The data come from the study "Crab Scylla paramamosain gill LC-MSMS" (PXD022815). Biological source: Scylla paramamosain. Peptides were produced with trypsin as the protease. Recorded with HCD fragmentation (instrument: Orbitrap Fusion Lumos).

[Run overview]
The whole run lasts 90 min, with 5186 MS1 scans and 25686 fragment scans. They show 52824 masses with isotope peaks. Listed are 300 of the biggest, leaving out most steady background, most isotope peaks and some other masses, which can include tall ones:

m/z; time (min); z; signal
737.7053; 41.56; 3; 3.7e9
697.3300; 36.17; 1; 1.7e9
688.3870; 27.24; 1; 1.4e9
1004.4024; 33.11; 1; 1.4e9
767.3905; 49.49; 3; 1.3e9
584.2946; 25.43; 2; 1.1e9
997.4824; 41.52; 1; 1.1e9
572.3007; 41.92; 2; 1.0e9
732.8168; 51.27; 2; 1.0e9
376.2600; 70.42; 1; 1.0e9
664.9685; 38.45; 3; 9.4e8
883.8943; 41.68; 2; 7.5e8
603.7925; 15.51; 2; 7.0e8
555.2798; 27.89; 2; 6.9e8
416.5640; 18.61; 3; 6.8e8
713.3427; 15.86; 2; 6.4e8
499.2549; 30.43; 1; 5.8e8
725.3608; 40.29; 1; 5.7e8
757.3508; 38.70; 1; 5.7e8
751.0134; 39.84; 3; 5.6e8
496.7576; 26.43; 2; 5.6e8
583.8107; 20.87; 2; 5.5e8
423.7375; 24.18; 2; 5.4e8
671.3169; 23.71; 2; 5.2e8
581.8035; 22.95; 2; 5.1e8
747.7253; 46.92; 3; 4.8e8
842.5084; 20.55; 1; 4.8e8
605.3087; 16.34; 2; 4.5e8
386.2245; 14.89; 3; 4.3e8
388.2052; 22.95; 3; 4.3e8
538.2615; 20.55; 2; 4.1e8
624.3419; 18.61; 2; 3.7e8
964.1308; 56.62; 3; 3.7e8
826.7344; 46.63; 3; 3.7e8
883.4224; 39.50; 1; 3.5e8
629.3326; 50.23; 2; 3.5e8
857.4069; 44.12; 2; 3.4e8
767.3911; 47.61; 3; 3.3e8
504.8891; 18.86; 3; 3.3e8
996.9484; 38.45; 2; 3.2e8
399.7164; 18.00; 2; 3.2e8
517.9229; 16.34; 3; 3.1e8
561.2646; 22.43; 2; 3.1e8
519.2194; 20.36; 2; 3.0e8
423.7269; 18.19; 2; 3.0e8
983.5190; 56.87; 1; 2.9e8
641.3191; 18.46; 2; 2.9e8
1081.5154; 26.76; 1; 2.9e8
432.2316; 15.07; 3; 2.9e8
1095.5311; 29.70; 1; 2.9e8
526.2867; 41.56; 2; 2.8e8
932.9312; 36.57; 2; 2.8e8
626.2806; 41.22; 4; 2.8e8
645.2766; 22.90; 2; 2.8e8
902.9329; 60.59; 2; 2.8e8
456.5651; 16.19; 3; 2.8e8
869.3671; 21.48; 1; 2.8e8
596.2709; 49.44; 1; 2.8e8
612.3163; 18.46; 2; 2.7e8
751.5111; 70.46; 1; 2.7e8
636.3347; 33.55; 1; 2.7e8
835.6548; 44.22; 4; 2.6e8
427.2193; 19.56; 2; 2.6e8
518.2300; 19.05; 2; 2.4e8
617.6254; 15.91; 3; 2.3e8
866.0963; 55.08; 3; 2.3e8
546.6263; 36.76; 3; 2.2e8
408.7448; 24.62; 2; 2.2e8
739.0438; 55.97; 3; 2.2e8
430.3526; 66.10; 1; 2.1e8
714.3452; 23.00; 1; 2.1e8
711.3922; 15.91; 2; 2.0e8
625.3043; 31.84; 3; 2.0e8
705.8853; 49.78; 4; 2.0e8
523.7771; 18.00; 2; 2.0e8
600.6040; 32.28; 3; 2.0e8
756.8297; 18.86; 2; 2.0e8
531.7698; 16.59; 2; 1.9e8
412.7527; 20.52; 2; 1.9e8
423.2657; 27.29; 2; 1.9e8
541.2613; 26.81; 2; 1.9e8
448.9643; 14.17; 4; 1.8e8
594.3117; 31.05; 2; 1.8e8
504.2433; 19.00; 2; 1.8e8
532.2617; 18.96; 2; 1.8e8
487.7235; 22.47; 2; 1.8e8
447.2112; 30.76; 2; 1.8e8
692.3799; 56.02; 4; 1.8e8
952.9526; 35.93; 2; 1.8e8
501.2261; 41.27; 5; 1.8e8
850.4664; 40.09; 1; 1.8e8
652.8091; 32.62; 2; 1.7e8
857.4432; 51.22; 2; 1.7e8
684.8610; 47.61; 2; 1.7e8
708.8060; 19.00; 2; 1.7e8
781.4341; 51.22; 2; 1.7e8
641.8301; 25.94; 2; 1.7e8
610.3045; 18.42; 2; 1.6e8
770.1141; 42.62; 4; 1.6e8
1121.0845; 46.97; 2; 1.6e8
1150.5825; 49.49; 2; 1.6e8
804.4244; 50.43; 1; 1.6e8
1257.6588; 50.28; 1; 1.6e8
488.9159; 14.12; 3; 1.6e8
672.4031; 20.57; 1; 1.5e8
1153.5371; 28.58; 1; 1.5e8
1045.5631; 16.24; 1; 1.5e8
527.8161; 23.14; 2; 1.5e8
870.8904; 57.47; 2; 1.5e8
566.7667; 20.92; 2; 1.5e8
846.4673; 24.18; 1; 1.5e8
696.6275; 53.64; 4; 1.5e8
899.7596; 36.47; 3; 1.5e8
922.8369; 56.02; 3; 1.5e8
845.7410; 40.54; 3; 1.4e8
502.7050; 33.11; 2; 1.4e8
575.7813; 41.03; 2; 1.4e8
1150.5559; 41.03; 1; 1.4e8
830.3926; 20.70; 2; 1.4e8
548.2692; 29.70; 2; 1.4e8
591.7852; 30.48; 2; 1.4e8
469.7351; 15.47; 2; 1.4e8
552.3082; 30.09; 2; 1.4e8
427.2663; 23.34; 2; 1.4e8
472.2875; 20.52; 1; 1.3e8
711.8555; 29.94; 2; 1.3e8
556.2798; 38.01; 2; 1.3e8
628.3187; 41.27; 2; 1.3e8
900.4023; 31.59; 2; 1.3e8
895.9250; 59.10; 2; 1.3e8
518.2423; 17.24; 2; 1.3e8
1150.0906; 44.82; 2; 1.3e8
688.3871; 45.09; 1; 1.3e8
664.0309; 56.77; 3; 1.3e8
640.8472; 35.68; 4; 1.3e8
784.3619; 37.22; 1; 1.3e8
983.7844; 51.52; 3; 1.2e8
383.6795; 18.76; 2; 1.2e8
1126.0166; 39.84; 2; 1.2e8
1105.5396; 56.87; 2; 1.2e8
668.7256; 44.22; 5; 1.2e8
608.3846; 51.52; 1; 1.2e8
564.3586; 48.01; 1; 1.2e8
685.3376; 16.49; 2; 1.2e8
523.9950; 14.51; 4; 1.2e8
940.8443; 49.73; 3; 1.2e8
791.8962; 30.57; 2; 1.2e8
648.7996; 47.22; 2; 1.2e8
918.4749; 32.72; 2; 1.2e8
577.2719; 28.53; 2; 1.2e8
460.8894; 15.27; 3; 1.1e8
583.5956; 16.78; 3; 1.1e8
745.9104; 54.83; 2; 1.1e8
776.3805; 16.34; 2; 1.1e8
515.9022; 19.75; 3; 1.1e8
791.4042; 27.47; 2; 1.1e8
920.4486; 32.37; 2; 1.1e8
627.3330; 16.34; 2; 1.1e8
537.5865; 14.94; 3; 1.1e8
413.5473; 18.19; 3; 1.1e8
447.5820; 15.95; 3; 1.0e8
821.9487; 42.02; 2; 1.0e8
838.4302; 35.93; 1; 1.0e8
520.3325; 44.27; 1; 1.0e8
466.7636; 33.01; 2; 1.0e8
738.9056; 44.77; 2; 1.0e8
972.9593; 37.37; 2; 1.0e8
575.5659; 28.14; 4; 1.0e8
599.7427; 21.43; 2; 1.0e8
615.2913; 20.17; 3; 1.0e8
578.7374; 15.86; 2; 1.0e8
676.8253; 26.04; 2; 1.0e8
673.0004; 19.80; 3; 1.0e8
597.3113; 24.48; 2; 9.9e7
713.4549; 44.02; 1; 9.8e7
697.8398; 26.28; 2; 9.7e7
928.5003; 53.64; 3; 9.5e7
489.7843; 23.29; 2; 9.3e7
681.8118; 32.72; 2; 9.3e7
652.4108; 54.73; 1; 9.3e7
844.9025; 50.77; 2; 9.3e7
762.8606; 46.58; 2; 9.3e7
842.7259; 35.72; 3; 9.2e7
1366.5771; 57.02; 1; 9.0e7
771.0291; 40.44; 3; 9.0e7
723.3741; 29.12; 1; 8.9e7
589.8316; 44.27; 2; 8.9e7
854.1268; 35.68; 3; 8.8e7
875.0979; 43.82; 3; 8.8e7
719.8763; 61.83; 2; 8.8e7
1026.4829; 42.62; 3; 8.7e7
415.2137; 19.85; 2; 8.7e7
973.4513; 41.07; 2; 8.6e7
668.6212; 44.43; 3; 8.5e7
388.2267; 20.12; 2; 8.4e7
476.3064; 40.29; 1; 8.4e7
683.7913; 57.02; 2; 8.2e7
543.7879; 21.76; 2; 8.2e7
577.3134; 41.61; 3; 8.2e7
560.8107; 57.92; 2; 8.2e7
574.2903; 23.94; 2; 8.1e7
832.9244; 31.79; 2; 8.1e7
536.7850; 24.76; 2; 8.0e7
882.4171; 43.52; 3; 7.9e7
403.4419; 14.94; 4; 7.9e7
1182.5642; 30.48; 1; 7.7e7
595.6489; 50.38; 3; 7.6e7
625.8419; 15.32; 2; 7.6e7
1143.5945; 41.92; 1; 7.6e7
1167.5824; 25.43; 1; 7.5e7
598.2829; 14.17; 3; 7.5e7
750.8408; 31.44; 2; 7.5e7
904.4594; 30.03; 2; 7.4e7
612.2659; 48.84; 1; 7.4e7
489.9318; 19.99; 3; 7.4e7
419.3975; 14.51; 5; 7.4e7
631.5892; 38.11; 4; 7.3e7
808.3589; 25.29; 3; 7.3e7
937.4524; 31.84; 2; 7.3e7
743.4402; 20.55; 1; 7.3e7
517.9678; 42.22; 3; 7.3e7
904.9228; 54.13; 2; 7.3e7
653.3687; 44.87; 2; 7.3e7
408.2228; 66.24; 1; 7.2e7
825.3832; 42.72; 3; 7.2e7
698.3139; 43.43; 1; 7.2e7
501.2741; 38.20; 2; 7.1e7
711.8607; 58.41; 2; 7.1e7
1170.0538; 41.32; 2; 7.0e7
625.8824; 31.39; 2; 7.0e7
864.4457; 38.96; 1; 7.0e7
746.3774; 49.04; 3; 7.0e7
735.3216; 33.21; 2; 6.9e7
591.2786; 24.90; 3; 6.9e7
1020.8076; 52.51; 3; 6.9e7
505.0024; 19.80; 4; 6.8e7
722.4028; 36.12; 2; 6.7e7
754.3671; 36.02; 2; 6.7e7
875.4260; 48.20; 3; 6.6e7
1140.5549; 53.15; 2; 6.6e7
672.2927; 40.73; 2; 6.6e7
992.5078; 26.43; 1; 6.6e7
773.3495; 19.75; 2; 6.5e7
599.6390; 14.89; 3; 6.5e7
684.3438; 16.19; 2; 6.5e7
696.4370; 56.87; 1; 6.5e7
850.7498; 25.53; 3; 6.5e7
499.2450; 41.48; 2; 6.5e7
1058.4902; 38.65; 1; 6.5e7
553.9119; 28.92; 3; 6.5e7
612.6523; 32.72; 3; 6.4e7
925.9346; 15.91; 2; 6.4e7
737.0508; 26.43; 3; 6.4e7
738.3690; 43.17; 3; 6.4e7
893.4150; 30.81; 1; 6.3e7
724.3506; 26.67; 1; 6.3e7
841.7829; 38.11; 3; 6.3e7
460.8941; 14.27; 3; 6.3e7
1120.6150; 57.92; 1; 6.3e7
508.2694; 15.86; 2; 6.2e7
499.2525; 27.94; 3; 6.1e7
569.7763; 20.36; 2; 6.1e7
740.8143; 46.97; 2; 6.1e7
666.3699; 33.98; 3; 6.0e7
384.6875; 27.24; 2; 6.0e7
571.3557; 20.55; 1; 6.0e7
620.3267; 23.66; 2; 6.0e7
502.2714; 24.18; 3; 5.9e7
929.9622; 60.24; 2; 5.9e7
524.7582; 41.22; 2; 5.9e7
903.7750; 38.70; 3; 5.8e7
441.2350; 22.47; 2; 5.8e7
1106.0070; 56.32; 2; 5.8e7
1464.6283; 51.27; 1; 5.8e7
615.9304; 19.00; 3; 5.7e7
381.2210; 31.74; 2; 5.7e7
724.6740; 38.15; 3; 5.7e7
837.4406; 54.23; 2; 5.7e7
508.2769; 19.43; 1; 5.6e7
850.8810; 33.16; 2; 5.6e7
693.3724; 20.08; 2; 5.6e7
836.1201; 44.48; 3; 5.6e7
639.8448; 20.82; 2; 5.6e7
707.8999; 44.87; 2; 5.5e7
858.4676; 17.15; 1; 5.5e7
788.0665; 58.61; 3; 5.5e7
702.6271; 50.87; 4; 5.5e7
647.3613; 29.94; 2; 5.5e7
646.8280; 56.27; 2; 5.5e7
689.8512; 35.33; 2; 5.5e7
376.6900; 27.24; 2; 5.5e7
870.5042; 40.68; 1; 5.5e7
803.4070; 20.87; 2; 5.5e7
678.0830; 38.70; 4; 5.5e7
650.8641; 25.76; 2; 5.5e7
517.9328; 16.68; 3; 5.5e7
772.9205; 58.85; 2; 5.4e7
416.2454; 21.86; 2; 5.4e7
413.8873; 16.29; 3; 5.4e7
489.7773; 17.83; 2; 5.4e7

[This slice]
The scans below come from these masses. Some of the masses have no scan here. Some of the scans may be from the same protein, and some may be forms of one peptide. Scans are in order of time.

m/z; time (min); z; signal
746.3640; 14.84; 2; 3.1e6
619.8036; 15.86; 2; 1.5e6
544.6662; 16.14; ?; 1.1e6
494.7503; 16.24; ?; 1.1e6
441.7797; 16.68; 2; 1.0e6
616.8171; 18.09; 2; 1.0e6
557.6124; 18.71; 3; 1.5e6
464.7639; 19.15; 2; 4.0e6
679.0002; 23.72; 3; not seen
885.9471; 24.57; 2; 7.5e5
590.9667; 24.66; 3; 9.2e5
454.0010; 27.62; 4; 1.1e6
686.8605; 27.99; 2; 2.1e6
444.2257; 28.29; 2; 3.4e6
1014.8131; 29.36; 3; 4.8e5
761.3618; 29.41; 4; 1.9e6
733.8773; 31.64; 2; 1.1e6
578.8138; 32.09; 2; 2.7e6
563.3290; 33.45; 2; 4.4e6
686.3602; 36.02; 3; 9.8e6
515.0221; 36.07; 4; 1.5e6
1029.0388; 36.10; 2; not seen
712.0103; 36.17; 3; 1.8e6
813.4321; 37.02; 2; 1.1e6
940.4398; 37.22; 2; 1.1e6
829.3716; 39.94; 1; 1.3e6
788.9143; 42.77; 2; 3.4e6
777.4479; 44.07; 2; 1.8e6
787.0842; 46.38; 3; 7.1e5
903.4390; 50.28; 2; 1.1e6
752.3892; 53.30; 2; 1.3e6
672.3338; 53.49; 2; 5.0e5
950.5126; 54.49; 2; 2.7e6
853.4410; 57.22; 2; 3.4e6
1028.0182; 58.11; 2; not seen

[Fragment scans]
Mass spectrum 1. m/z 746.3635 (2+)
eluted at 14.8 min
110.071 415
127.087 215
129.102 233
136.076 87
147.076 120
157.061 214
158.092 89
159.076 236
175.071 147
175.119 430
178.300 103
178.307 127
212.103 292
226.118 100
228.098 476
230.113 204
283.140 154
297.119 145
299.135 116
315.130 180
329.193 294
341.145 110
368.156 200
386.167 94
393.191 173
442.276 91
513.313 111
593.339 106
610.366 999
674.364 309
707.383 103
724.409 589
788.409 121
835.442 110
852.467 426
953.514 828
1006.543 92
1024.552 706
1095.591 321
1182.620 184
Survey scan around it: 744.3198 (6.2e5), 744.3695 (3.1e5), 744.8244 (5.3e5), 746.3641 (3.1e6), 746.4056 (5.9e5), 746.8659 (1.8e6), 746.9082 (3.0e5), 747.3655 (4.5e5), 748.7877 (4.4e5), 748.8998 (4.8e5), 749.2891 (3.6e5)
Call: SSASAATQNPAIAM[+15.9949]R
P(correct): 0.90
Next best: none
Source protein: 3-oxoacid CoA-transferase (O3P69_010005, A0AAW0SNW3)
Annotated peaks:
- 147.076: a2
- 157.061: b2-H2O
- 158.092: y1-NH3
- 175.071: b2
- 175.119: y1
- 212.103: internal ASA-H2O
- 228.098: b3-H2O
- 230.113: internal ASA
- 283.140: internal NPA
- 315.130: b4-H2O
- 329.193: y3-CH4SO
- 386.167: b5-H2O
- 393.191: y3
- 442.276: y4-CH4SO
- 513.313: y5-CH4SO
- 610.366: y6-CH4SO
- 674.364: y6
- 724.409: y7-CH4SO
- 788.409: y7
- 852.467: y8-CH4SO
- 953.514: y9-CH4SO
- 1024.552: y10-CH4SO
- 1095.591: y11-CH4SO
- 1182.620: y12-CH4SO

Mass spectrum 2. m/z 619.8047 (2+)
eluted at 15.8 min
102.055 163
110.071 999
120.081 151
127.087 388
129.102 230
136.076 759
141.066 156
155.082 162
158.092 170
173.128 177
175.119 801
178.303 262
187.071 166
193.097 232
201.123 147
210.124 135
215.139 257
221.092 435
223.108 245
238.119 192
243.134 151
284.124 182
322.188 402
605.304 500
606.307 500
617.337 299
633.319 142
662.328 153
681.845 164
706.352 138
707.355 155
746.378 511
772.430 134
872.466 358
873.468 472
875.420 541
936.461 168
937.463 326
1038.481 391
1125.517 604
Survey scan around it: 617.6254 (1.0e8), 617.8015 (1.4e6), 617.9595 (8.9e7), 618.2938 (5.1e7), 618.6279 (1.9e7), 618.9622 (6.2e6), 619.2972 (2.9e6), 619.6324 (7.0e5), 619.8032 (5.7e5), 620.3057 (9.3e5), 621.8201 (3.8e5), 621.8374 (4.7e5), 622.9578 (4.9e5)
Call: ISYEENTQVR
P(correct): 0.99
Next best: none
Source protein: Vitellogenin (O3P69_000864, A0AAW0UV35)
Annotated peaks:
- 102.055: imm. E
- 136.076: imm. Y
- 158.092: y1-NH3
- 173.128: a2
- 175.119: y1
- 201.123: b2
- 617.337: y5
- 746.378: y6
- 875.420: y7
- 1038.481: y8
- 1125.517: y9

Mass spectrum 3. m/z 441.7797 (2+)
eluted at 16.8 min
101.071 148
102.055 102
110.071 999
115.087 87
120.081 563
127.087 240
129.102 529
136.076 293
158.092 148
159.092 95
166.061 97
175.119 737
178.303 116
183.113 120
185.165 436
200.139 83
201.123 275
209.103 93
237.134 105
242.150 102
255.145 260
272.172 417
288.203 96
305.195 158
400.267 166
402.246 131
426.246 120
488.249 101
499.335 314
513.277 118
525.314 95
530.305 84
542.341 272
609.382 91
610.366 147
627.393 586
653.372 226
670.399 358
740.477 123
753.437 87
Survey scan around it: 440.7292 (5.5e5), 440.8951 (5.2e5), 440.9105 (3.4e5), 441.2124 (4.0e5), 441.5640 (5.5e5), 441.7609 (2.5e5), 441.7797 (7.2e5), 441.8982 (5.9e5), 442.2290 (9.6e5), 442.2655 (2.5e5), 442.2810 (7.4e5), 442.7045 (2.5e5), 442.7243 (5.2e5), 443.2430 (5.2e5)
Call: unidentified

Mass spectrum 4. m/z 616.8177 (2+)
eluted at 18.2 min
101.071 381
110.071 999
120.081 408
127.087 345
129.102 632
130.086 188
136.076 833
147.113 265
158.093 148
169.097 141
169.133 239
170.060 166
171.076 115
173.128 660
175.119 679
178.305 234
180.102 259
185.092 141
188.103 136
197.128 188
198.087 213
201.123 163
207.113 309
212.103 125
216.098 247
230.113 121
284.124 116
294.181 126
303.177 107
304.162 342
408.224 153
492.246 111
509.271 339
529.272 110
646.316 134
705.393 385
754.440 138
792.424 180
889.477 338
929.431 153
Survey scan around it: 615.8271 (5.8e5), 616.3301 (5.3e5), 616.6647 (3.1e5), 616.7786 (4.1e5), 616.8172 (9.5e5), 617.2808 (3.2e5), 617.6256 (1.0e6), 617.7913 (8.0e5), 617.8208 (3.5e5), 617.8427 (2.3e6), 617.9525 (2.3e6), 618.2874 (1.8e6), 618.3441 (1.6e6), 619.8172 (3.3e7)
Call: NTQPSPVTNFK
P(correct): 0.99
Next best: none
Source protein: EGF-like domain-containing protein (O3P69_018879, A0AAW0SV96)
Annotated peaks:
- 101.071: imm. Q
- 120.081: imm. F
- 129.102: y1-H2O
- 130.086: y1-NH3
- 147.113: y1
- 188.103: a2
- 198.087: b2-H2O
- 216.098: b2
- 294.181: y2
- 408.224: y3
- 492.246: y4-NH3
- 509.271: y4
- 705.393: y6
- 792.424: y7
- 889.477: y8

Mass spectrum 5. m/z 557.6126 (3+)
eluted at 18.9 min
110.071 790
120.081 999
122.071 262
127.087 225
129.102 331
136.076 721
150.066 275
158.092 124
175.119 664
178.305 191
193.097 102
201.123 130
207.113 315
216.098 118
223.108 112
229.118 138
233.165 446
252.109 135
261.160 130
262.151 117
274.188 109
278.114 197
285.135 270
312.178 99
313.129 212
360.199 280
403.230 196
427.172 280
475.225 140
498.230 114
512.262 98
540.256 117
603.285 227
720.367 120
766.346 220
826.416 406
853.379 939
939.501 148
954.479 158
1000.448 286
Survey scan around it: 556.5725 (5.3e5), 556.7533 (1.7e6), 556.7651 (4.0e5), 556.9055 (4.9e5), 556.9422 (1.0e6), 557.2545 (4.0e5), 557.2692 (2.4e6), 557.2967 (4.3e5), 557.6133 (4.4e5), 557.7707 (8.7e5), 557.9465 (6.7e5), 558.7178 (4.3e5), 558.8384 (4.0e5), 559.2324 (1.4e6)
Call: AYPTNNAIGTNELHR
P(correct): 0.90
Next best: none
Source protein: glutaminyl-peptide cyclotransferase (O3P69_008125, A0AAW0T098)
Annotated peaks:
- 110.071: imm. H
- 136.076: imm. Y
- 158.092: y1-NH3
- 175.119: y1
- 207.113: a2
- 312.178: y2
- 498.230: internal PTNNA
- 826.416: y7
- 939.501: y8

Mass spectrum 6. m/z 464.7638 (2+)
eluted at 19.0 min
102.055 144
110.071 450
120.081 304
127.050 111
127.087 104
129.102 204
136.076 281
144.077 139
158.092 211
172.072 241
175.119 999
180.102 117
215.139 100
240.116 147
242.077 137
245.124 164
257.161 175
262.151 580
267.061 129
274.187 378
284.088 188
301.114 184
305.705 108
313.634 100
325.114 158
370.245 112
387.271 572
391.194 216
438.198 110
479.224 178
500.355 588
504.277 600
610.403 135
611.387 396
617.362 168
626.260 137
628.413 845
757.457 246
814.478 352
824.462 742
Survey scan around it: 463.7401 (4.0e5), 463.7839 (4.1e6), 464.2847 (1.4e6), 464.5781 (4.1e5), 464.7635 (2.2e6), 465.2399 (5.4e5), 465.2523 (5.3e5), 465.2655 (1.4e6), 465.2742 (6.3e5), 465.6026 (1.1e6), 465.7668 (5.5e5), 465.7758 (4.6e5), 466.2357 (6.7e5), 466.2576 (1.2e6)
Call: NGEQLLVR
P(correct): 0.99
Next best: none
Source protein: EGF-like domain-containing protein (O3P69_018879, A0AAW0SV96)
Annotated peaks:
- 102.055: imm. E
- 144.077: a2
- 158.092: y1-NH3
- 172.072: b2
- 175.119: y1
- 257.161: y2-NH3
- 274.187: y2
- 284.088: b3-NH3
- 301.114: b3
- 370.245: y3-NH3
- 387.271: y3
- 500.355: y4
- 611.387: y5-NH3
- 628.413: y5
- 757.457: y6
- 814.478: y7

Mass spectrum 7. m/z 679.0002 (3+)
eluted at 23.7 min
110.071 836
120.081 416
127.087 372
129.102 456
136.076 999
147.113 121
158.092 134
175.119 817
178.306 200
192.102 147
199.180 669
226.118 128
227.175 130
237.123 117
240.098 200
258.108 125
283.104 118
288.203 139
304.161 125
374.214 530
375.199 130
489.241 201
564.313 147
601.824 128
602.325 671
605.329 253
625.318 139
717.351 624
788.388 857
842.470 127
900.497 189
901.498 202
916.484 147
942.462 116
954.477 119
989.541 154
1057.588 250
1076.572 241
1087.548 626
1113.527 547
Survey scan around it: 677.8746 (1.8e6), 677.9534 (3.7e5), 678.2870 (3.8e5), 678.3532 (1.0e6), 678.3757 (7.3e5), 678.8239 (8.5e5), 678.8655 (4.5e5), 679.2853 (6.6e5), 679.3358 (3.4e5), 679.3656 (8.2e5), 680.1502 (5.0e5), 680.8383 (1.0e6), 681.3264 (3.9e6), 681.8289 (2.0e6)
Call: YTQSSPGTHSFIIEQPSR
P(correct): 0.60
Next best: none
Source protein: Vitellogenin (O3P69_000864, A0AAW0UV35), if the peptide is right
Annotated peaks:
- 110.071: imm. H
- 120.081: imm. F
- 136.076: imm. Y
- 158.092: y1-NH3
- 175.119: y1
- 237.123: a2
- 842.470: y7
- 989.541: y8
- 1076.572: y9

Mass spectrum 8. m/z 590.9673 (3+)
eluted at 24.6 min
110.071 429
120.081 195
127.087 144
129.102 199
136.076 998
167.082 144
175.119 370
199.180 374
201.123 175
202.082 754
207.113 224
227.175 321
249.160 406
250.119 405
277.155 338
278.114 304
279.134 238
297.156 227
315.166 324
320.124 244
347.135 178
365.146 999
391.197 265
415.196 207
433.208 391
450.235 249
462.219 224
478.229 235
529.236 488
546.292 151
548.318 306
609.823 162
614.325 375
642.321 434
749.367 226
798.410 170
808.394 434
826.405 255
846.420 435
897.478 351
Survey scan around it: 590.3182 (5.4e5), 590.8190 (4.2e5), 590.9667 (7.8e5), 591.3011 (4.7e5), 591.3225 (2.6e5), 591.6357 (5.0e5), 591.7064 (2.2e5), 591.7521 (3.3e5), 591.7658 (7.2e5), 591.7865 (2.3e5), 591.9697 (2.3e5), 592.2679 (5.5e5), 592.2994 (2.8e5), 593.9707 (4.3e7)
Call: REENLPSVPSSIGEEK
P(correct): 0.90
Next best: none
Source protein: hydroxyacylglutathione hydrolase (O3P69_005610, A0AAW0UA64)
Annotated peaks:
- 129.102: y1-H2O
- 415.196: b3
- 462.219: y4
- 529.236: b4
- 614.325: a5
- 642.321: b5
- 749.367: y7
- 798.410: a7
- 808.394: b7-H2O
- 826.405: b7
- 846.420: y8

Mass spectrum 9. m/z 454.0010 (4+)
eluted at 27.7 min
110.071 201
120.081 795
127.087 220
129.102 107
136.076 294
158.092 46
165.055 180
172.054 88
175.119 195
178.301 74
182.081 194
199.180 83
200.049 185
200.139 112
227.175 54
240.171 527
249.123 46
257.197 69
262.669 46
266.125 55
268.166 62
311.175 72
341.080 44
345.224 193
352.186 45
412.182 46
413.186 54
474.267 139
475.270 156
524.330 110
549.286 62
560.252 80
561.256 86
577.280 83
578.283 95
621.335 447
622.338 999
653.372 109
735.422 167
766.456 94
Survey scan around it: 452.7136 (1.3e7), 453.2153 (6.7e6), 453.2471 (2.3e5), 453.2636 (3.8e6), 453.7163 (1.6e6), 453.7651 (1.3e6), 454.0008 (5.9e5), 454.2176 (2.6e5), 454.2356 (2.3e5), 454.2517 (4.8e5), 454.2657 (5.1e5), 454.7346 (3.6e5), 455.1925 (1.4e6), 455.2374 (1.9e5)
Call: NLAGHAAGQGGLLEHLVR
P(correct): 0.60
Next best: none
Source protein: Aldose 1-epimerase (O3P69_010438, A0AAW0TVN7), if the peptide is right
Annotated peaks:
- 110.071: imm. H
- 158.092: y1-NH3
- 175.119: y1
- 200.139: a2
- 262.669: y4(2+)
- 524.330: y4
- 653.372: y5
- 766.456: y6

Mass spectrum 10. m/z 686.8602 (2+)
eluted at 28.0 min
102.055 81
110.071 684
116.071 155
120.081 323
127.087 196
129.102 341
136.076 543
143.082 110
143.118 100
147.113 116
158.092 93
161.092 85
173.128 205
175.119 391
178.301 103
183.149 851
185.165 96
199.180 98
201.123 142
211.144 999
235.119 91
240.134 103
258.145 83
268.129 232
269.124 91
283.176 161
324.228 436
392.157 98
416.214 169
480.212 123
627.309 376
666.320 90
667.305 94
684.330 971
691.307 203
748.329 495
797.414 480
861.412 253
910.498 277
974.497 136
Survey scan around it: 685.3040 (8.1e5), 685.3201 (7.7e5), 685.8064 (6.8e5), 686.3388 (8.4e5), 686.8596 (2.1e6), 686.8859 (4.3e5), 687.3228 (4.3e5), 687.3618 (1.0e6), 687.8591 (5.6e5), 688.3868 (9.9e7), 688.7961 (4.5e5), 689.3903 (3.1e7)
Call: STPLLLGPNGM[+15.9949]EK
P(correct): 0.99
Next best: none
Source protein: Malate dehydrogenase, mitochondrial (O3P69_005965, A0AAW0U470)
Annotated peaks:
- 102.055: imm. E
- 129.102: y1-H2O
- 147.113: y1
- 161.092: a2
- 258.145: a3
- 268.129: b3-H2O
- 416.214: y4-CH4SO
- 480.212: y4
- 627.309: y6-CH4SO
- 684.330: y7-CH4SO
- 691.307: y6
- 748.329: y7
- 797.414: y8-CH4SO
- 861.412: y8
- 910.498: y9-CH4SO
- 974.497: y9

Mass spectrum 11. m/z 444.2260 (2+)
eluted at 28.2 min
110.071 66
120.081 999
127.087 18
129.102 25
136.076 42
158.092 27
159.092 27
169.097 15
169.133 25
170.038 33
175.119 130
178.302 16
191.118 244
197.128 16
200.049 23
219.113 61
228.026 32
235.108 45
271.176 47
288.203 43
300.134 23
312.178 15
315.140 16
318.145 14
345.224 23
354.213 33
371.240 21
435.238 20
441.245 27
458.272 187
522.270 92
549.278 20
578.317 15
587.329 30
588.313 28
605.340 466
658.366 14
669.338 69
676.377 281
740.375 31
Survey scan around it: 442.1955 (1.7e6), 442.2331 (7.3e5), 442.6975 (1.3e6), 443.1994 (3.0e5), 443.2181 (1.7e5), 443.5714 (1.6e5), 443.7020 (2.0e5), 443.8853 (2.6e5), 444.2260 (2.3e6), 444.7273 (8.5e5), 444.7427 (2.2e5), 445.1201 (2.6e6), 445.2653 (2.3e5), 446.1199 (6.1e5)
Call: FAFSM[+15.9949]IR
P(correct): 0.99
Next best: none
Source protein: Malate dehydrogenase, mitochondrial (O3P69_005965, A0AAW0U470)
Annotated peaks:
- 120.081: imm. F
- 158.092: y1-NH3
- 175.119: y1
- 191.118: a2
- 219.113: b2
- 235.108: internal FS
- 271.176: y2-NH3
- 288.203: y2
- 371.240: y3-CH4SO
- 435.238: y3
- 458.272: y4-CH4SO
- 522.270: y4
- 605.340: y5-CH4SO
- 669.338: y5
- 676.377: y6-CH4SO
- 740.375: y6

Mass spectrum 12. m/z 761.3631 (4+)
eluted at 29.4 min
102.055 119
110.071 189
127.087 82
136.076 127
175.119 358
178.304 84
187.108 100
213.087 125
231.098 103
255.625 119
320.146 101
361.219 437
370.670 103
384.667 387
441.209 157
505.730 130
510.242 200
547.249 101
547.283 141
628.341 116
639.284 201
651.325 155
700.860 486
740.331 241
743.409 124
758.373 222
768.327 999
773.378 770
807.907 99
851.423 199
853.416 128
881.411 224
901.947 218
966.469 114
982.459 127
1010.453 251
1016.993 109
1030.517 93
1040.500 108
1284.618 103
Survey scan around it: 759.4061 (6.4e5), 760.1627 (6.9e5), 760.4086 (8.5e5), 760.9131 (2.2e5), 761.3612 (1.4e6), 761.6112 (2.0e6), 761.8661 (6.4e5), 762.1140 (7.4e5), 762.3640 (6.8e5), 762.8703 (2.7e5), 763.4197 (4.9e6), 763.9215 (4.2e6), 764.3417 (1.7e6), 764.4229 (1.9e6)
Call: HRTDEEIETETSVDVGSLRDPEADSVR
P(correct): 0.99
Next best: none
Source protein: Cytochrome b-c1 complex subunit Rieske, mitochondrial (O3P69_016937, A0AAW0TUF3)
Annotated peaks:
- 102.055: imm. E
- 110.071: imm. H
- 175.119: y1
- 187.108: internal SV
- 213.087: internal DP
- 231.098: internal ET
- 255.625: b4(2+)
- 320.146: b5(2+)
- 361.219: y3
- 384.667: b6(2+)
- 441.209: b7(2+)
- 505.730: b8(2+)
- 510.242: b4
- 547.249: b9-H2O(2+)
- 547.283: y5
- 639.284: b5
- 651.325: y12(2+)
- 700.860: y13(2+)
- 740.331: a6
- 758.373: y14(2+)
- 768.327: b6
- 773.378: y7
- 807.907: y15(2+)
- 851.423: y16(2+)
- 853.416: a7
- 881.411: b7
- 901.947: y17(2+)
- 966.469: y18(2+)
- 982.459: a8
- 1010.453: b8
- 1016.993: y19(2+)
- 1284.618: y12-NH3

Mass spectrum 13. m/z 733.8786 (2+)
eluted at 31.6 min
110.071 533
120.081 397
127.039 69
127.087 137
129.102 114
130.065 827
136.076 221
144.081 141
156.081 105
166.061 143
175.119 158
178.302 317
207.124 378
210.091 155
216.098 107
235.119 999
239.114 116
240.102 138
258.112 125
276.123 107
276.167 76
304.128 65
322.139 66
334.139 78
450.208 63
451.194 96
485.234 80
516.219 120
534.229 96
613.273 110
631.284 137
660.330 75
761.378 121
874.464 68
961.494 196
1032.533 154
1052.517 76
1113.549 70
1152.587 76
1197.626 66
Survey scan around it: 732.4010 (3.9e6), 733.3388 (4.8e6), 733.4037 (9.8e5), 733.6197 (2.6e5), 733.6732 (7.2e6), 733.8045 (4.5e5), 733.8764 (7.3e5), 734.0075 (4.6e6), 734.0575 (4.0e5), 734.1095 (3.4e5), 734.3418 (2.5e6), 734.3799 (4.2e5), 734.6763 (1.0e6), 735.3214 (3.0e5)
Call: YGTLASLTSAPETR
P(correct): 0.99
Next best: none
Source protein: Enoyl reductase (ER) domain-containing protein (O3P69_018292, A0AAW0TJ03)
Annotated peaks:
- 136.076: imm. Y
- 175.119: y1
- 276.167: y2
- 304.128: b3-H2O
- 322.139: b3
- 485.234: y4-NH3
- 660.330: y6
- 761.378: y7
- 874.464: y8
- 961.494: y9
- 1032.533: y10

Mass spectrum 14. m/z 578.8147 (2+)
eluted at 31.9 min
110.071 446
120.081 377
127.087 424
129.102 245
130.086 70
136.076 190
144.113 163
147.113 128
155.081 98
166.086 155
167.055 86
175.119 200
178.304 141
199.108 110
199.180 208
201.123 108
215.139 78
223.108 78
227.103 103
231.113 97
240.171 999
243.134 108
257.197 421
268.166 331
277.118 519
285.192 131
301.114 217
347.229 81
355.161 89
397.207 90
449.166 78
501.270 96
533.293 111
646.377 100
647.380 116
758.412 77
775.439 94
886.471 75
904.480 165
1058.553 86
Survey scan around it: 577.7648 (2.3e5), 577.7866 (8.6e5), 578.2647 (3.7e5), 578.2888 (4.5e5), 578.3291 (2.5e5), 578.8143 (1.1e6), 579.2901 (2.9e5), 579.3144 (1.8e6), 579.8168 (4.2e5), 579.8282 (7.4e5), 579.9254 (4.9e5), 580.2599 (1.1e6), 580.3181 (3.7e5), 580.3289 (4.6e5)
Call: VGPEQLADSLK
P(correct): 0.85
Next best: none
Source protein: Malate dehydrogenase, mitochondrial (O3P69_005965, A0AAW0U470)
Annotated peaks:
- 129.102: a2
- 130.086: y1-NH3
- 147.113: y1
- 347.229: y3
- 533.293: y5
- 646.377: y6

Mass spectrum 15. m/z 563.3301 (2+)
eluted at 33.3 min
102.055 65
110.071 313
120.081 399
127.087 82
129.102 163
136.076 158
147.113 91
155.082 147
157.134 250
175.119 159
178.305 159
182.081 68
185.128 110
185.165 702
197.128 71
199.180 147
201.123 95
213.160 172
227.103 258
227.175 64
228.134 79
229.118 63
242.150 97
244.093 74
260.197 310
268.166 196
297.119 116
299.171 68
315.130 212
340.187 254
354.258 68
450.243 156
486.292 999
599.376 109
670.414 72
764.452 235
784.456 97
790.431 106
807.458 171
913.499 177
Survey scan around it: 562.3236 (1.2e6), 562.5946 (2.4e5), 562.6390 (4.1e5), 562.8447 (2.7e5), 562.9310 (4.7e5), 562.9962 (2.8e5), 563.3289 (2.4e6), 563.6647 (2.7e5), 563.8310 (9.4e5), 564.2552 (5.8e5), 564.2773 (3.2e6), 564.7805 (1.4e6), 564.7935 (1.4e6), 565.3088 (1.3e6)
Call: LVENALPELK
P(correct): 0.99
Next best: none
Source protein: Malate dehydrogenase, mitochondrial (O3P69_005965, A0AAW0U470)
Annotated peaks:
- 102.055: imm. E
- 129.102: y1-H2O
- 147.113: y1
- 185.165: a2
- 213.160: b2
- 260.197: y2
- 297.119: internal ENA-H2O
- 299.171: internal NAL
- 315.130: internal ENA
- 340.187: internal LPE
- 486.292: y4
- 599.376: y5
- 670.414: y6
- 784.456: y7
- 913.499: y8

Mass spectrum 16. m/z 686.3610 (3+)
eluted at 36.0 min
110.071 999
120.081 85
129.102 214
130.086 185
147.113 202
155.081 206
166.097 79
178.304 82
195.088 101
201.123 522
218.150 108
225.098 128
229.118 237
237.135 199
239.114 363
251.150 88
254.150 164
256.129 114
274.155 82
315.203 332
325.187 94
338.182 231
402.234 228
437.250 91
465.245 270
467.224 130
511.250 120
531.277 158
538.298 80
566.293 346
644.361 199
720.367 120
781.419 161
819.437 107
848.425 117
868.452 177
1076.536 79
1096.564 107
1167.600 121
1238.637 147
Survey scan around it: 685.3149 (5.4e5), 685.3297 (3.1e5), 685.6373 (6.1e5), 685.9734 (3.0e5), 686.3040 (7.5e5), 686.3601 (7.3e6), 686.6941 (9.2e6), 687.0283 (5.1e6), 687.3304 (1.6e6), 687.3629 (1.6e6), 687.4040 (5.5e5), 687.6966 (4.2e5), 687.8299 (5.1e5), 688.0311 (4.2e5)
Call: DIVHTPGVAADLSHIESPAK
P(correct): 0.99
Next best: none
Source protein: Malate dehydrogenase, mitochondrial (O3P69_005965, A0AAW0U470)
Annotated peaks:
- 110.071: imm. H
- 129.102: y1-H2O
- 130.086: y1-NH3
- 147.113: y1
- 155.081: internal PG
- 201.123: a2
- 218.150: y2
- 225.098: internal SH
- 229.118: b2
- 237.135: internal VH
- 239.114: internal HT
- 251.150: internal HI
- 254.150: internal PGV
- 256.129: internal TPG
- 315.203: y3
- 325.187: internal PGVA
- 338.182: internal VHT
- 402.234: y4
- 437.250: a4
- 465.245: b4
- 467.224: internal SHIE
- 511.250: internal PGVAAD
- 531.277: y5
- 538.298: a5
- 566.293: b5
- 644.361: y6
- 720.367: b7
- 781.419: y7
- 819.437: b8
- 868.452: y8
- 1076.536: b11
- 1096.564: y10
- 1167.600: y11
- 1238.637: y12

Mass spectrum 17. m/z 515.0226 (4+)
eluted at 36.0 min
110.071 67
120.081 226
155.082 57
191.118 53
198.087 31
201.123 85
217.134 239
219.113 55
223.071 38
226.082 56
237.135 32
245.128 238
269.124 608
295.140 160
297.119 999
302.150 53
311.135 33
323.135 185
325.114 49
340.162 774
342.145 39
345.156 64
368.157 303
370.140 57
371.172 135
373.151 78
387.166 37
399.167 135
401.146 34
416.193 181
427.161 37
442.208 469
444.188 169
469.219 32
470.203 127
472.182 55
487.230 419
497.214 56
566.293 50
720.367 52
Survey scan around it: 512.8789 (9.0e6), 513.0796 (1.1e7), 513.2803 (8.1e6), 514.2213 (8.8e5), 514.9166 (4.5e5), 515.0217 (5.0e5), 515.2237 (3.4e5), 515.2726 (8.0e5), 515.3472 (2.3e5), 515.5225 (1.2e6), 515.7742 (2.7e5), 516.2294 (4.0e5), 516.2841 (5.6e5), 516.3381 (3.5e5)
Call: unidentified

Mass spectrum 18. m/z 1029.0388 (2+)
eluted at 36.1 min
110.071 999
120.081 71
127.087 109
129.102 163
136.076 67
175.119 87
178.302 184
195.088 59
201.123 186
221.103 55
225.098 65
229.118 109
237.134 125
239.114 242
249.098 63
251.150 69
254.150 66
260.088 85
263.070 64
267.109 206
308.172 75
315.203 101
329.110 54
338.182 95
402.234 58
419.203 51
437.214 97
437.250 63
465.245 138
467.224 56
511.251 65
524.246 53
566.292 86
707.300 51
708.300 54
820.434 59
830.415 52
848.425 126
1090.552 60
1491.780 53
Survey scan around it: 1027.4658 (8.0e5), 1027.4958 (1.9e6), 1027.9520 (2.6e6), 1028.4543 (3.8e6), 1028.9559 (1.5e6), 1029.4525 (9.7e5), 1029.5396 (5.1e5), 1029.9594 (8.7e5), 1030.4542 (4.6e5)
Same neutral mass as scan 16, in a different charge state and at about the same time. Recurring here: that scan's b2, b4, b5, y3 and y4.
Call: DIVHTPGVAADLSHIESPAK
P(correct): 0.80
Next best: none
Source protein: Malate dehydrogenase, mitochondrial (O3P69_005965, A0AAW0U470), if the peptide is right
Annotated peaks:
- 110.071: imm. H
- 129.102: y1-H2O
- 201.123: a2
- 229.118: b2
- 254.150: internal PGV
- 315.203: y3
- 338.182: internal VHT
- 402.234: y4
- 437.250: a4
- 465.245: b4
- 467.224: internal SHIE
- 511.251: internal PGVAAD
- 566.292: b5
- 1491.780: y15

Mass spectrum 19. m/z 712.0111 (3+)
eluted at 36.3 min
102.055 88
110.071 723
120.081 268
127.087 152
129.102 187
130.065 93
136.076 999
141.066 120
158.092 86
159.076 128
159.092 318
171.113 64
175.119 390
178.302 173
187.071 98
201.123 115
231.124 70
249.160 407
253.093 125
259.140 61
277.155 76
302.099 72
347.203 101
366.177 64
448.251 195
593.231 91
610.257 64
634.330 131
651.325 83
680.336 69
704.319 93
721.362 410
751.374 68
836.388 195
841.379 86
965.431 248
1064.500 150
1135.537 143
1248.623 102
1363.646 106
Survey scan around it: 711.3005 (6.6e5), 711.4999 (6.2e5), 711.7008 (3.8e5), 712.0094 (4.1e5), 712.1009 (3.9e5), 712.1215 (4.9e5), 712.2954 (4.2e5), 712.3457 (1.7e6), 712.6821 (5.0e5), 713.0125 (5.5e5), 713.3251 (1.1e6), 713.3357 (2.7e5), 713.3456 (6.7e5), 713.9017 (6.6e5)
Call: YLGEK[+43.0058]HDLAVEDSWTATR
P(correct): 0.75
Next best: [+43.0058]-YLGEKHDLAVEDSWTATR, 0.10
Source protein: glutathione transferase (O3P69_001317, A0AAW0URR1)
Annotated peaks (best match):
- 102.055: imm. E
- 110.071: imm. H
- 136.076: imm. Y
- 158.092: y1-NH3
- 159.076: internal GE-CO
- 159.092: imm. W
- 171.113: internal LG
- 175.119: y1
- 187.071: internal GE
- 249.160: a2
- 253.093: internal HD
- 277.155: b2
- 347.203: y3
- 366.177: internal HDL
- 448.251: y4
- 721.362: y6
- 836.388: y7
- 965.431: y8
- 1064.500: y9
- 1135.537: y10
- 1248.623: y11
- 1363.646: y12

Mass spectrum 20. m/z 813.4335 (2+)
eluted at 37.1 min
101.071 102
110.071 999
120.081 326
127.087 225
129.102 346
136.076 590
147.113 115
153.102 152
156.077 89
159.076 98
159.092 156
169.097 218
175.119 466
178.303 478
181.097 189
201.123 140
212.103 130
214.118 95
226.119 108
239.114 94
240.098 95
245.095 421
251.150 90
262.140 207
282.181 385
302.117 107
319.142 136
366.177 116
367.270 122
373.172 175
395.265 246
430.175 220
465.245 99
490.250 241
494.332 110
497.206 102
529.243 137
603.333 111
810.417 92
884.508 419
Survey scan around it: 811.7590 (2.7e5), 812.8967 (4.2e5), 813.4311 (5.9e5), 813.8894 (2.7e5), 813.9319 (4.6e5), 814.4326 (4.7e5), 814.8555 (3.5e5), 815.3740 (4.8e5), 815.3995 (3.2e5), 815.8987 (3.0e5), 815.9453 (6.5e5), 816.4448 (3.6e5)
Call: VNPM[+15.9949]GQVPALIVEDK
P(correct): 0.90
Next best: none
Source protein: maleylacetoacetate isomerase (O3P69_003691, A0AAW0UGG4)
Annotated peaks:
- 101.071: imm. Q
- 129.102: y1-H2O
- 147.113: y1
- 214.118: b2
- 262.140: y2
- 373.172: y3-H2O
- 490.250: y4
- 603.333: y5
- 884.508: y8

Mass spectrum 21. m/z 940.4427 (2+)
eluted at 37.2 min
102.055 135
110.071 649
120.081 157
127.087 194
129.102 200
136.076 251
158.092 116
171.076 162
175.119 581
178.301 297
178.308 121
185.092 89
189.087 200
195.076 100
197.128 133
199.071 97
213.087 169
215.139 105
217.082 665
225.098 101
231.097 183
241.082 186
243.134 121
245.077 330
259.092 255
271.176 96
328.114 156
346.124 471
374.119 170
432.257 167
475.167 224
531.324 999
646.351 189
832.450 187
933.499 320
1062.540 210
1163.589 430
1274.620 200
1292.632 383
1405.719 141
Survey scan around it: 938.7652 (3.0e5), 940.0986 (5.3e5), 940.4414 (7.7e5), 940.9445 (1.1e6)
Call: TDEEIETETSVDVGSLR
P(correct): 0.99
Next best: none
Source protein: Cytochrome b-c1 complex subunit Rieske, mitochondrial (O3P69_016937, A0AAW0TUF3)
Annotated peaks:
- 102.055: imm. E
- 158.092: y1-NH3
- 175.119: y1
- 189.087: a2
- 199.071: b2-H2O
- 213.087: internal ET-H2O
- 215.139: internal EI-CO
- 217.082: b2
- 231.097: internal ET
- 241.082: internal EE-H2O
- 243.134: internal EI
- 245.077: internal DE
- 259.092: internal EE
- 271.176: y2-NH3
- 328.114: b3-H2O
- 346.124: b3
- 374.119: internal DEE
- 432.257: y4
- 475.167: b4
- 531.324: y5
- 646.351: y6
- 832.450: y8
- 933.499: y9
- 1062.540: y10
- 1163.589: y11
- 1274.620: y12-H2O
- 1292.632: y12
- 1405.719: y13

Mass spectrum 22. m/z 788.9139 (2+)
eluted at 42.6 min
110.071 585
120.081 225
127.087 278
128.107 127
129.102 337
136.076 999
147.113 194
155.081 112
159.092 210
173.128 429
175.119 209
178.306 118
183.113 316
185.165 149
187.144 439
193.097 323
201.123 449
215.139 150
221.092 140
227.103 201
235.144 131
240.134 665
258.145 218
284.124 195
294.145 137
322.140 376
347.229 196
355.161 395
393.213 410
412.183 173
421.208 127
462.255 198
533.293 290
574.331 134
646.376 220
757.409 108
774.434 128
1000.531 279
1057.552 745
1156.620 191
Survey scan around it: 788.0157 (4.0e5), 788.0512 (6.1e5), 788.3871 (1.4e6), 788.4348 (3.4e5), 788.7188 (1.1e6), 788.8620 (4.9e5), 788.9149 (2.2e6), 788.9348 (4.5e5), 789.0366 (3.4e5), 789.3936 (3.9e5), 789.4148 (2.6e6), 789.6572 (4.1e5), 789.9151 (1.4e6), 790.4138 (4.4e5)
Against scan 14, the neutral mass is about 420.20 Da heavier. Recurring here: scan 14's y1, y3, y5 and y6.
Call: VTGYVGPEQLADSLK
P(correct): 0.99
Next best: none
Source protein: Malate dehydrogenase, mitochondrial (O3P69_005965, A0AAW0U470)
Annotated peaks:
- 127.087: internal GP-CO
- 129.102: y1-H2O
- 136.076: imm. Y
- 147.113: y1
- 155.081: internal GP
- 173.128: a2
- 183.113: b2-H2O
- 193.097: internal GY-CO
- 201.123: b2
- 221.092: internal GY
- 227.103: internal PE
- 240.134: b3-H2O
- 258.145: b3
- 284.124: internal GPE
- 322.140: internal TGY
- 347.229: y3
- 355.161: internal PEQ
- 393.213: a4
- 412.183: internal GPEQ
- 421.208: b4
- 462.255: y4
- 533.293: y5
- 646.376: y6
- 757.409: y7-NH3
- 774.434: y7
- 1000.531: y9
- 1057.552: y10
- 1156.620: y11

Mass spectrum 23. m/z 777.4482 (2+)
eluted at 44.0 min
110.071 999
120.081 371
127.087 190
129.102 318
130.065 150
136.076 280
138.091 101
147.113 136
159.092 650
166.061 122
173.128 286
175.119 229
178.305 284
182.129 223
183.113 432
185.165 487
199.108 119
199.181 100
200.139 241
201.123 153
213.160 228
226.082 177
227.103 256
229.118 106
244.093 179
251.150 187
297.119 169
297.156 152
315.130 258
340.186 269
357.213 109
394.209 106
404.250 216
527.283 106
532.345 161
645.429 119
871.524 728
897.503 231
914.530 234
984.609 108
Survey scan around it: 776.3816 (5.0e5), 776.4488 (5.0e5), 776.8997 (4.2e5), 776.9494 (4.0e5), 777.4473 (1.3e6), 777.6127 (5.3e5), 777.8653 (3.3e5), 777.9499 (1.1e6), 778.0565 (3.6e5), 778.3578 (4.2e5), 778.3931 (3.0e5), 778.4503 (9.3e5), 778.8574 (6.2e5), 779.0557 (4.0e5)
Call: not identified

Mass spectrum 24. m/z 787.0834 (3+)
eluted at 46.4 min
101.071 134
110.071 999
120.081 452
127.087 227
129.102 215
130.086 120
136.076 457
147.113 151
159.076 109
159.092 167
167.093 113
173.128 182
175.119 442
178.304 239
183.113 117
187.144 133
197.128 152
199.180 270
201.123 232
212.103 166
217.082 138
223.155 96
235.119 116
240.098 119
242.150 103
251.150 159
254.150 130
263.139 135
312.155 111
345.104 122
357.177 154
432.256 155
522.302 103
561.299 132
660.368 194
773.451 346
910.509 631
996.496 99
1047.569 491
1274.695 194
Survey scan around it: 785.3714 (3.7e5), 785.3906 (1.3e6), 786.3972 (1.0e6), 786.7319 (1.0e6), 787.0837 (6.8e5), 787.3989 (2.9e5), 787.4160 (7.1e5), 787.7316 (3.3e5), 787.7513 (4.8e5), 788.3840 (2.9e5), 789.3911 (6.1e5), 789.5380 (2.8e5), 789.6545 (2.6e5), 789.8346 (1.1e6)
Call: ASLSEQLQDINIHHLVEASVR
P(correct): 0.90
Next best: none
Source protein: Vitellogenin (O3P69_000864, A0AAW0UV35)
Annotated peaks:
- 101.071: imm. Q
- 110.071: imm. H
- 159.076: b2
- 173.128: internal SL-CO
- 175.119: y1
- 183.113: internal SL-H2O
- 201.123: internal SL
- 217.082: internal SE
- 223.155: internal IH-CO
- 242.150: internal QL
- 251.150: internal IH
- 254.150: b3-H2O
- 357.177: internal LQD
- 432.256: y4
- 561.299: y5
- 660.368: y6
- 773.451: y7
- 910.509: y8
- 1047.569: y9
- 1274.695: y11

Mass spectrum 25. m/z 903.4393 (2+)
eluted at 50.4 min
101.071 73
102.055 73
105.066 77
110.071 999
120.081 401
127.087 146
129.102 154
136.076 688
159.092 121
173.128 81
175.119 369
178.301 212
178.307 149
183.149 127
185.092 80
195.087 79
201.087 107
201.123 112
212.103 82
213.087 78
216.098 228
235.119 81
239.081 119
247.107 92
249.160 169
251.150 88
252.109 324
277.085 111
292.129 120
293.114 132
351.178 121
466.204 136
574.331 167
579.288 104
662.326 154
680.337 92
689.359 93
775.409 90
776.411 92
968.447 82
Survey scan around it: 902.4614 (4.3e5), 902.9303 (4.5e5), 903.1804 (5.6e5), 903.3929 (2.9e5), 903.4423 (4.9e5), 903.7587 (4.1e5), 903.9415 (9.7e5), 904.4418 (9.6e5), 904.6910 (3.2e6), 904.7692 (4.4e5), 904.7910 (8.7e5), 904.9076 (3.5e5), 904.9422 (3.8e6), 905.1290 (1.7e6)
Call: GGHVDLTILGAM[+15.9949]EVSQY
P(correct): 0.85
Next best: none
Source protein: 3-oxoacid CoA-transferase (O3P69_010005, A0AAW0SNW3)
Annotated peaks:
- 101.071: imm. Q
- 102.055: imm. E
- 110.071: imm. H
- 136.076: imm. Y
- 195.087: internal GH
- 216.098: internal SQ
- 252.109: b3
- 277.085: internal M[+15.9949]E
- 292.129: y2-H2O
- 293.114: y2-NH3
- 351.178: b4
- 466.204: b5
- 579.288: b6
- 662.326: b7-H2O
- 680.337: b7
- 775.409: b8-H2O

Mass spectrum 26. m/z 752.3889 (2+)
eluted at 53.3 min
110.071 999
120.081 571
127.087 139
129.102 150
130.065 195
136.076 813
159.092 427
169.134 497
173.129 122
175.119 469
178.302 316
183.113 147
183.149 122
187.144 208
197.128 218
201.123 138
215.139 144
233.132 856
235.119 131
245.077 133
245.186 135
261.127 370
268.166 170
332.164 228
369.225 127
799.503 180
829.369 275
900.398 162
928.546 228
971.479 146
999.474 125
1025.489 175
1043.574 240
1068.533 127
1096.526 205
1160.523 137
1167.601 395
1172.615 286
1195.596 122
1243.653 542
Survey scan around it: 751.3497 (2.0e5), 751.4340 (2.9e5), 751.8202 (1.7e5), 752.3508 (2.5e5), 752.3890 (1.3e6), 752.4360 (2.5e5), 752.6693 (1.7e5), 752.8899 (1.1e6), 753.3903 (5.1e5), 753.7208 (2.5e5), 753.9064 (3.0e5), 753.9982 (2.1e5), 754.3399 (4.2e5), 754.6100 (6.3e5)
Call: M[+15.9949]LAEDELRDAVLL
P(correct): 0.99
Next best: none
Source protein: ADP-ribosylation factor (O3P69_019088, A0AAW0SHI3)
Annotated peaks:
- 197.128: b2-CH4SO
- 233.132: a2
- 245.186: y2
- 261.127: b2
- 268.166: b3-CH4SO
- 332.164: b3
- 799.503: y7
- 928.546: y8
- 1025.489: b9-CH4SO
- 1043.574: y9
- 1096.526: b10-CH4SO
- 1160.523: b10
- 1172.615: y10
- 1195.596: b11-CH4SO
- 1243.653: y11

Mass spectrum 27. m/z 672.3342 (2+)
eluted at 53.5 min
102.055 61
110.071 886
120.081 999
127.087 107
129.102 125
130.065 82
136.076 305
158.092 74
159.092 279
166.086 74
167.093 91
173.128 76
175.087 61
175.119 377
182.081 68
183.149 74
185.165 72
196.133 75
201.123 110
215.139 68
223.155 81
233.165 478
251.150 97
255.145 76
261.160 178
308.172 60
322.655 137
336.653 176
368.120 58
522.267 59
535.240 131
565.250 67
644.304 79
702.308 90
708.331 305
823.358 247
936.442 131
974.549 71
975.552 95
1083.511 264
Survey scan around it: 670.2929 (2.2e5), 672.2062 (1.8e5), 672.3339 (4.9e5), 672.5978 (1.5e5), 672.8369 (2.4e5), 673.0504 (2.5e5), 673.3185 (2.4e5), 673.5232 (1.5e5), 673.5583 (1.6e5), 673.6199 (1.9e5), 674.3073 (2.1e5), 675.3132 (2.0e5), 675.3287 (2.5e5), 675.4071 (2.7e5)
Call: FIFIDGEEAFR
P(correct): 0.99
Next best: none
Source protein: glutaminyl-peptide cyclotransferase (O3P69_008125, A0AAW0T098)
Annotated peaks:
- 102.055: imm. E
- 120.081: imm. F
- 158.092: y1-NH3
- 175.119: y1
- 233.165: a2
- 261.160: b2
- 522.267: y4
- 708.331: y6
- 823.358: y7
- 936.442: y8
- 1083.511: y9

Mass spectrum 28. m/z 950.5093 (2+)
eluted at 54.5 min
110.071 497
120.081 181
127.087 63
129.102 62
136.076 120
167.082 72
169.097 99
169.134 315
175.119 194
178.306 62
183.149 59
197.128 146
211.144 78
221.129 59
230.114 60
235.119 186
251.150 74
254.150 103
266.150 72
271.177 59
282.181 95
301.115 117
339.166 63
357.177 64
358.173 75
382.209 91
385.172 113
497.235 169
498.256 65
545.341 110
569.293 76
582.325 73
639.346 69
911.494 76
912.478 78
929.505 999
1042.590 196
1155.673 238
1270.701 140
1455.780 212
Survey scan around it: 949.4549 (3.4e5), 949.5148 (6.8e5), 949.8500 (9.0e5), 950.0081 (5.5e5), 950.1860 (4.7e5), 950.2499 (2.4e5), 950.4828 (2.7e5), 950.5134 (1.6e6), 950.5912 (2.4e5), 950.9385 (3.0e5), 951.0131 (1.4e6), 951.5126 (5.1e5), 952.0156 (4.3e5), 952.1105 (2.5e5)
Call: FTPVGQDLIPTGELASVR
P(correct): 0.90
Next best: none
Source protein: Aldose 1-epimerase (O3P69_010438, A0AAW0TVN7)
Annotated peaks:
- 120.081: imm. F
- 169.134: internal PV-CO
- 175.119: y1
- 183.149: internal IP-CO
- 197.128: internal PV
- 211.144: internal IP
- 221.129: a2
- 254.150: internal PVG
- 301.115: internal GQD
- 357.177: internal QDL
- 382.209: internal PVGQ
- 385.172: internal PTGE
- 497.235: internal PVGQD
- 498.256: internal PTGEL
- 545.341: y5
- 569.293: internal PTGELA
- 911.494: y9-H2O
- 912.478: y9-NH3
- 929.505: y9
- 1042.590: y10
- 1155.673: y11
- 1270.701: y12
- 1455.780: y14

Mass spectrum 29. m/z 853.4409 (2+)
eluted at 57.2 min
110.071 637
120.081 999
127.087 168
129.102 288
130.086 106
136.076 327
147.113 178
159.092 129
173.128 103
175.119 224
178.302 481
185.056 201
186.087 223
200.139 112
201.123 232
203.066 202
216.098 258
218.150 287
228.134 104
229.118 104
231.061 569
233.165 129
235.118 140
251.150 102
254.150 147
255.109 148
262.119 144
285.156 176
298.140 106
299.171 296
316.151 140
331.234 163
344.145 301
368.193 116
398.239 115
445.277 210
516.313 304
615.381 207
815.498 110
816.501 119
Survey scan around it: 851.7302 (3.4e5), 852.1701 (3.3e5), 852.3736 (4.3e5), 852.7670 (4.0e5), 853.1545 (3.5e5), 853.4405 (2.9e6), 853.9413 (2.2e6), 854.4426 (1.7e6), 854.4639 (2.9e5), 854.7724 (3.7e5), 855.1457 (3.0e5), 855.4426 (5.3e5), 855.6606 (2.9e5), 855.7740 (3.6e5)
Call: DDLFNTNASIVANLAK
P(correct): 0.99
Next best: none
Source protein: Malate dehydrogenase, mitochondrial (O3P69_005965, A0AAW0U470)
Annotated peaks:
- 120.081: imm. F
- 129.102: y1-H2O
- 130.086: y1-NH3
- 147.113: y1
- 186.087: internal NA
- 200.139: y2-H2O
- 201.123: y2-NH3
- 203.066: a2
- 216.098: internal NT
- 218.150: y2
- 228.134: internal NL
- 229.118: internal DL
- 231.061: b2
- 262.119: internal FN
- 285.156: internal VAN
- 299.171: internal ANL
- 316.151: a3
- 331.234: y3
- 344.145: b3
- 398.239: internal IVAN
- 445.277: y4
- 516.313: y5
- 615.381: y6
- 815.498: y8

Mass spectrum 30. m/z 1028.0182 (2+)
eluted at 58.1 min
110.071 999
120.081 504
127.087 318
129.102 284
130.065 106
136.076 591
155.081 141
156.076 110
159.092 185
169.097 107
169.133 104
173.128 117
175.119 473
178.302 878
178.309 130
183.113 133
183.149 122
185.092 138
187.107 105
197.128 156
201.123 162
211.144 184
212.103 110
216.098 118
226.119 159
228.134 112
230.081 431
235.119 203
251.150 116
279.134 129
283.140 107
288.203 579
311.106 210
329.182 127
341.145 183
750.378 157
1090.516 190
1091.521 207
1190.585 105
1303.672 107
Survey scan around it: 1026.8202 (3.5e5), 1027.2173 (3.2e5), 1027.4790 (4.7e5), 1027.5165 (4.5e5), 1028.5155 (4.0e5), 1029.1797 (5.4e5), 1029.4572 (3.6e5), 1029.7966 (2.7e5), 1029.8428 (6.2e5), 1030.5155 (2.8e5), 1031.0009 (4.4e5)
Call: YM[+15.9949]LTNIIVPQDFEADLR selected as M+1
P(correct): 0.55
Next best: none
Source protein: Vitellogenin (O3P69_000864, A0AAW0UV35), if the peptide is right
Annotated peaks:
- 120.081: imm. F
- 136.076: imm. Y
- 175.119: y1
- 288.203: y2
- 311.106: b2
- 329.182: internal LTN
- 341.145: internal PQD
- 750.378: y6
- 1090.516: y9
- 1091.521: y9 M+1

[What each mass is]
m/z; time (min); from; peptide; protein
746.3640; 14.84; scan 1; SSASAATQNPAIAM[+15.9949]R; 3-oxoacid CoA-transferase (A0AAW0SNW3)
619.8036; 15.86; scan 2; ISYEENTQVR; Vitellogenin (A0AAW0UV35)
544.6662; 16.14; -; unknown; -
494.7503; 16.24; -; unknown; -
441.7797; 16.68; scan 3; unknown; -
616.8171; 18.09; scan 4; NTQPSPVTNFK; EGF-like domain-containing protein (A0AAW0SV96)
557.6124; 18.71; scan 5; AYPTNNAIGTNELHR; glutaminyl-peptide cyclotransferase (A0AAW0T098)
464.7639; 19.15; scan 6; NGEQLLVR; EGF-like domain-containing protein (A0AAW0SV96)
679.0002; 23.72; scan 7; YTQSSPGTHSFIIEQPSR (uncertain); Vitellogenin (A0AAW0UV35), if the peptide is right
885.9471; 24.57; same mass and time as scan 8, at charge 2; REENLPSVPSSIGEEK; hydroxyacylglutathione hydrolase (A0AAW0UA64)
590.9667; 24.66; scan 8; REENLPSVPSSIGEEK; hydroxyacylglutathione hydrolase (A0AAW0UA64)
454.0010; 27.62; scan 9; NLAGHAAGQGGLLEHLVR (uncertain); Aldose 1-epimerase (A0AAW0TVN7), if the peptide is right
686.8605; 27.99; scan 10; STPLLLGPNGM[+15.9949]EK; Malate dehydrogenase, mitochondrial (A0AAW0U470)
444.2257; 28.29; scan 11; FAFSM[+15.9949]IR; Malate dehydrogenase, mitochondrial (A0AAW0U470)
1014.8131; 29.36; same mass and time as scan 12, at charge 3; HRTDEEIETETSVDVGSLRDPEADSVR; Cytochrome b-c1 complex subunit Rieske, mitochondrial (A0AAW0TUF3)
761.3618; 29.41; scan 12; HRTDEEIETETSVDVGSLRDPEADSVR; Cytochrome b-c1 complex subunit Rieske, mitochondrial (A0AAW0TUF3)
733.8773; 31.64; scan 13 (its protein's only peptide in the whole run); YGTLASLTSAPETR; Enoyl reductase (ER) domain-containing protein (A0AAW0TJ03) (rests on one peptide)
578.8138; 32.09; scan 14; VGPEQLADSLK; Malate dehydrogenase, mitochondrial (A0AAW0U470)
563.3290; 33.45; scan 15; LVENALPELK; Malate dehydrogenase, mitochondrial (A0AAW0U470)
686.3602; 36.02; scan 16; DIVHTPGVAADLSHIESPAK; Malate dehydrogenase, mitochondrial (A0AAW0U470)
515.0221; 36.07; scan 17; unknown; -
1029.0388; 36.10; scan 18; DIVHTPGVAADLSHIESPAK (uncertain); Malate dehydrogenase, mitochondrial (A0AAW0U470), if the peptide is right
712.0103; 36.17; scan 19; YLGEK[+43.0058]HDLAVEDSWTATR (site uncertain); glutathione transferase (A0AAW0URR1)
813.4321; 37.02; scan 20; VNPM[+15.9949]GQVPALIVEDK; maleylacetoacetate isomerase (A0AAW0UGG4)
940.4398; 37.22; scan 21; TDEEIETETSVDVGSLR; Cytochrome b-c1 complex subunit Rieske, mitochondrial (A0AAW0TUF3)
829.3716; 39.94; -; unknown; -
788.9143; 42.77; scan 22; VTGYVGPEQLADSLK; Malate dehydrogenase, mitochondrial (A0AAW0U470)
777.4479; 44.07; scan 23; unknown; -
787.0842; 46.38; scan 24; ASLSEQLQDINIHHLVEASVR; Vitellogenin (A0AAW0UV35)
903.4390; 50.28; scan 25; GGHVDLTILGAM[+15.9949]EVSQY; 3-oxoacid CoA-transferase (A0AAW0SNW3)
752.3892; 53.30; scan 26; M[+15.9949]LAEDELRDAVLL; ADP-ribosylation factor (A0AAW0SHI3)
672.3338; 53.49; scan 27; FIFIDGEEAFR; glutaminyl-peptide cyclotransferase (A0AAW0T098)
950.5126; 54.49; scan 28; FTPVGQDLIPTGELASVR; Aldose 1-epimerase (A0AAW0TVN7)
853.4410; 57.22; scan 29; DDLFNTNASIVANLAK; Malate dehydrogenase, mitochondrial (A0AAW0U470)
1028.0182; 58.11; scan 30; YM[+15.9949]LTNIIVPQDFEADLR selected as M+1 (uncertain); Vitellogenin (A0AAW0UV35), if the peptide is right

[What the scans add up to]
- Scans 1 and 25: 2 peptides of 3-oxoacid CoA-transferase (O3P69_010005, A0AAW0SNW3). These scans cover residues 1009-1023 and 1112-1128 of its 1244 residues.
- Scans 2 and 24: 2 peptides of Vitellogenin (O3P69_000864, A0AAW0UV35). These scans cover residues 569-578 and 768-788 of its 2524 residues. Scans 7 and 30 may belong here too.
- Scans 4 and 6: 2 peptides of EGF-like domain-containing protein (O3P69_018879, A0AAW0SV96). These scans cover residues 34-44 and 186-193 of its 346 residues.
- Scans 5 and 27: 2 peptides of glutaminyl-peptide cyclotransferase (O3P69_008125, A0AAW0T098). These scans cover residues 327-337 and 359-373 of its 495 residues.
- Scans 10, 11, 14, 15, 16, 22 and 29: 7 peptides of Malate dehydrogenase, mitochondrial (O3P69_005965, A0AAW0U470). These scans cover residues 60-94, 114-129, 260-266, 291-303 and 317-326 of its 412 residues. Scan 18 may belong here too.
- Scans 12 and 21: 2 peptides of Cytochrome b-c1 complex subunit Rieske, mitochondrial (O3P69_016937, A0AAW0TUF3). These scans cover residues 178-204 of its 274 residues.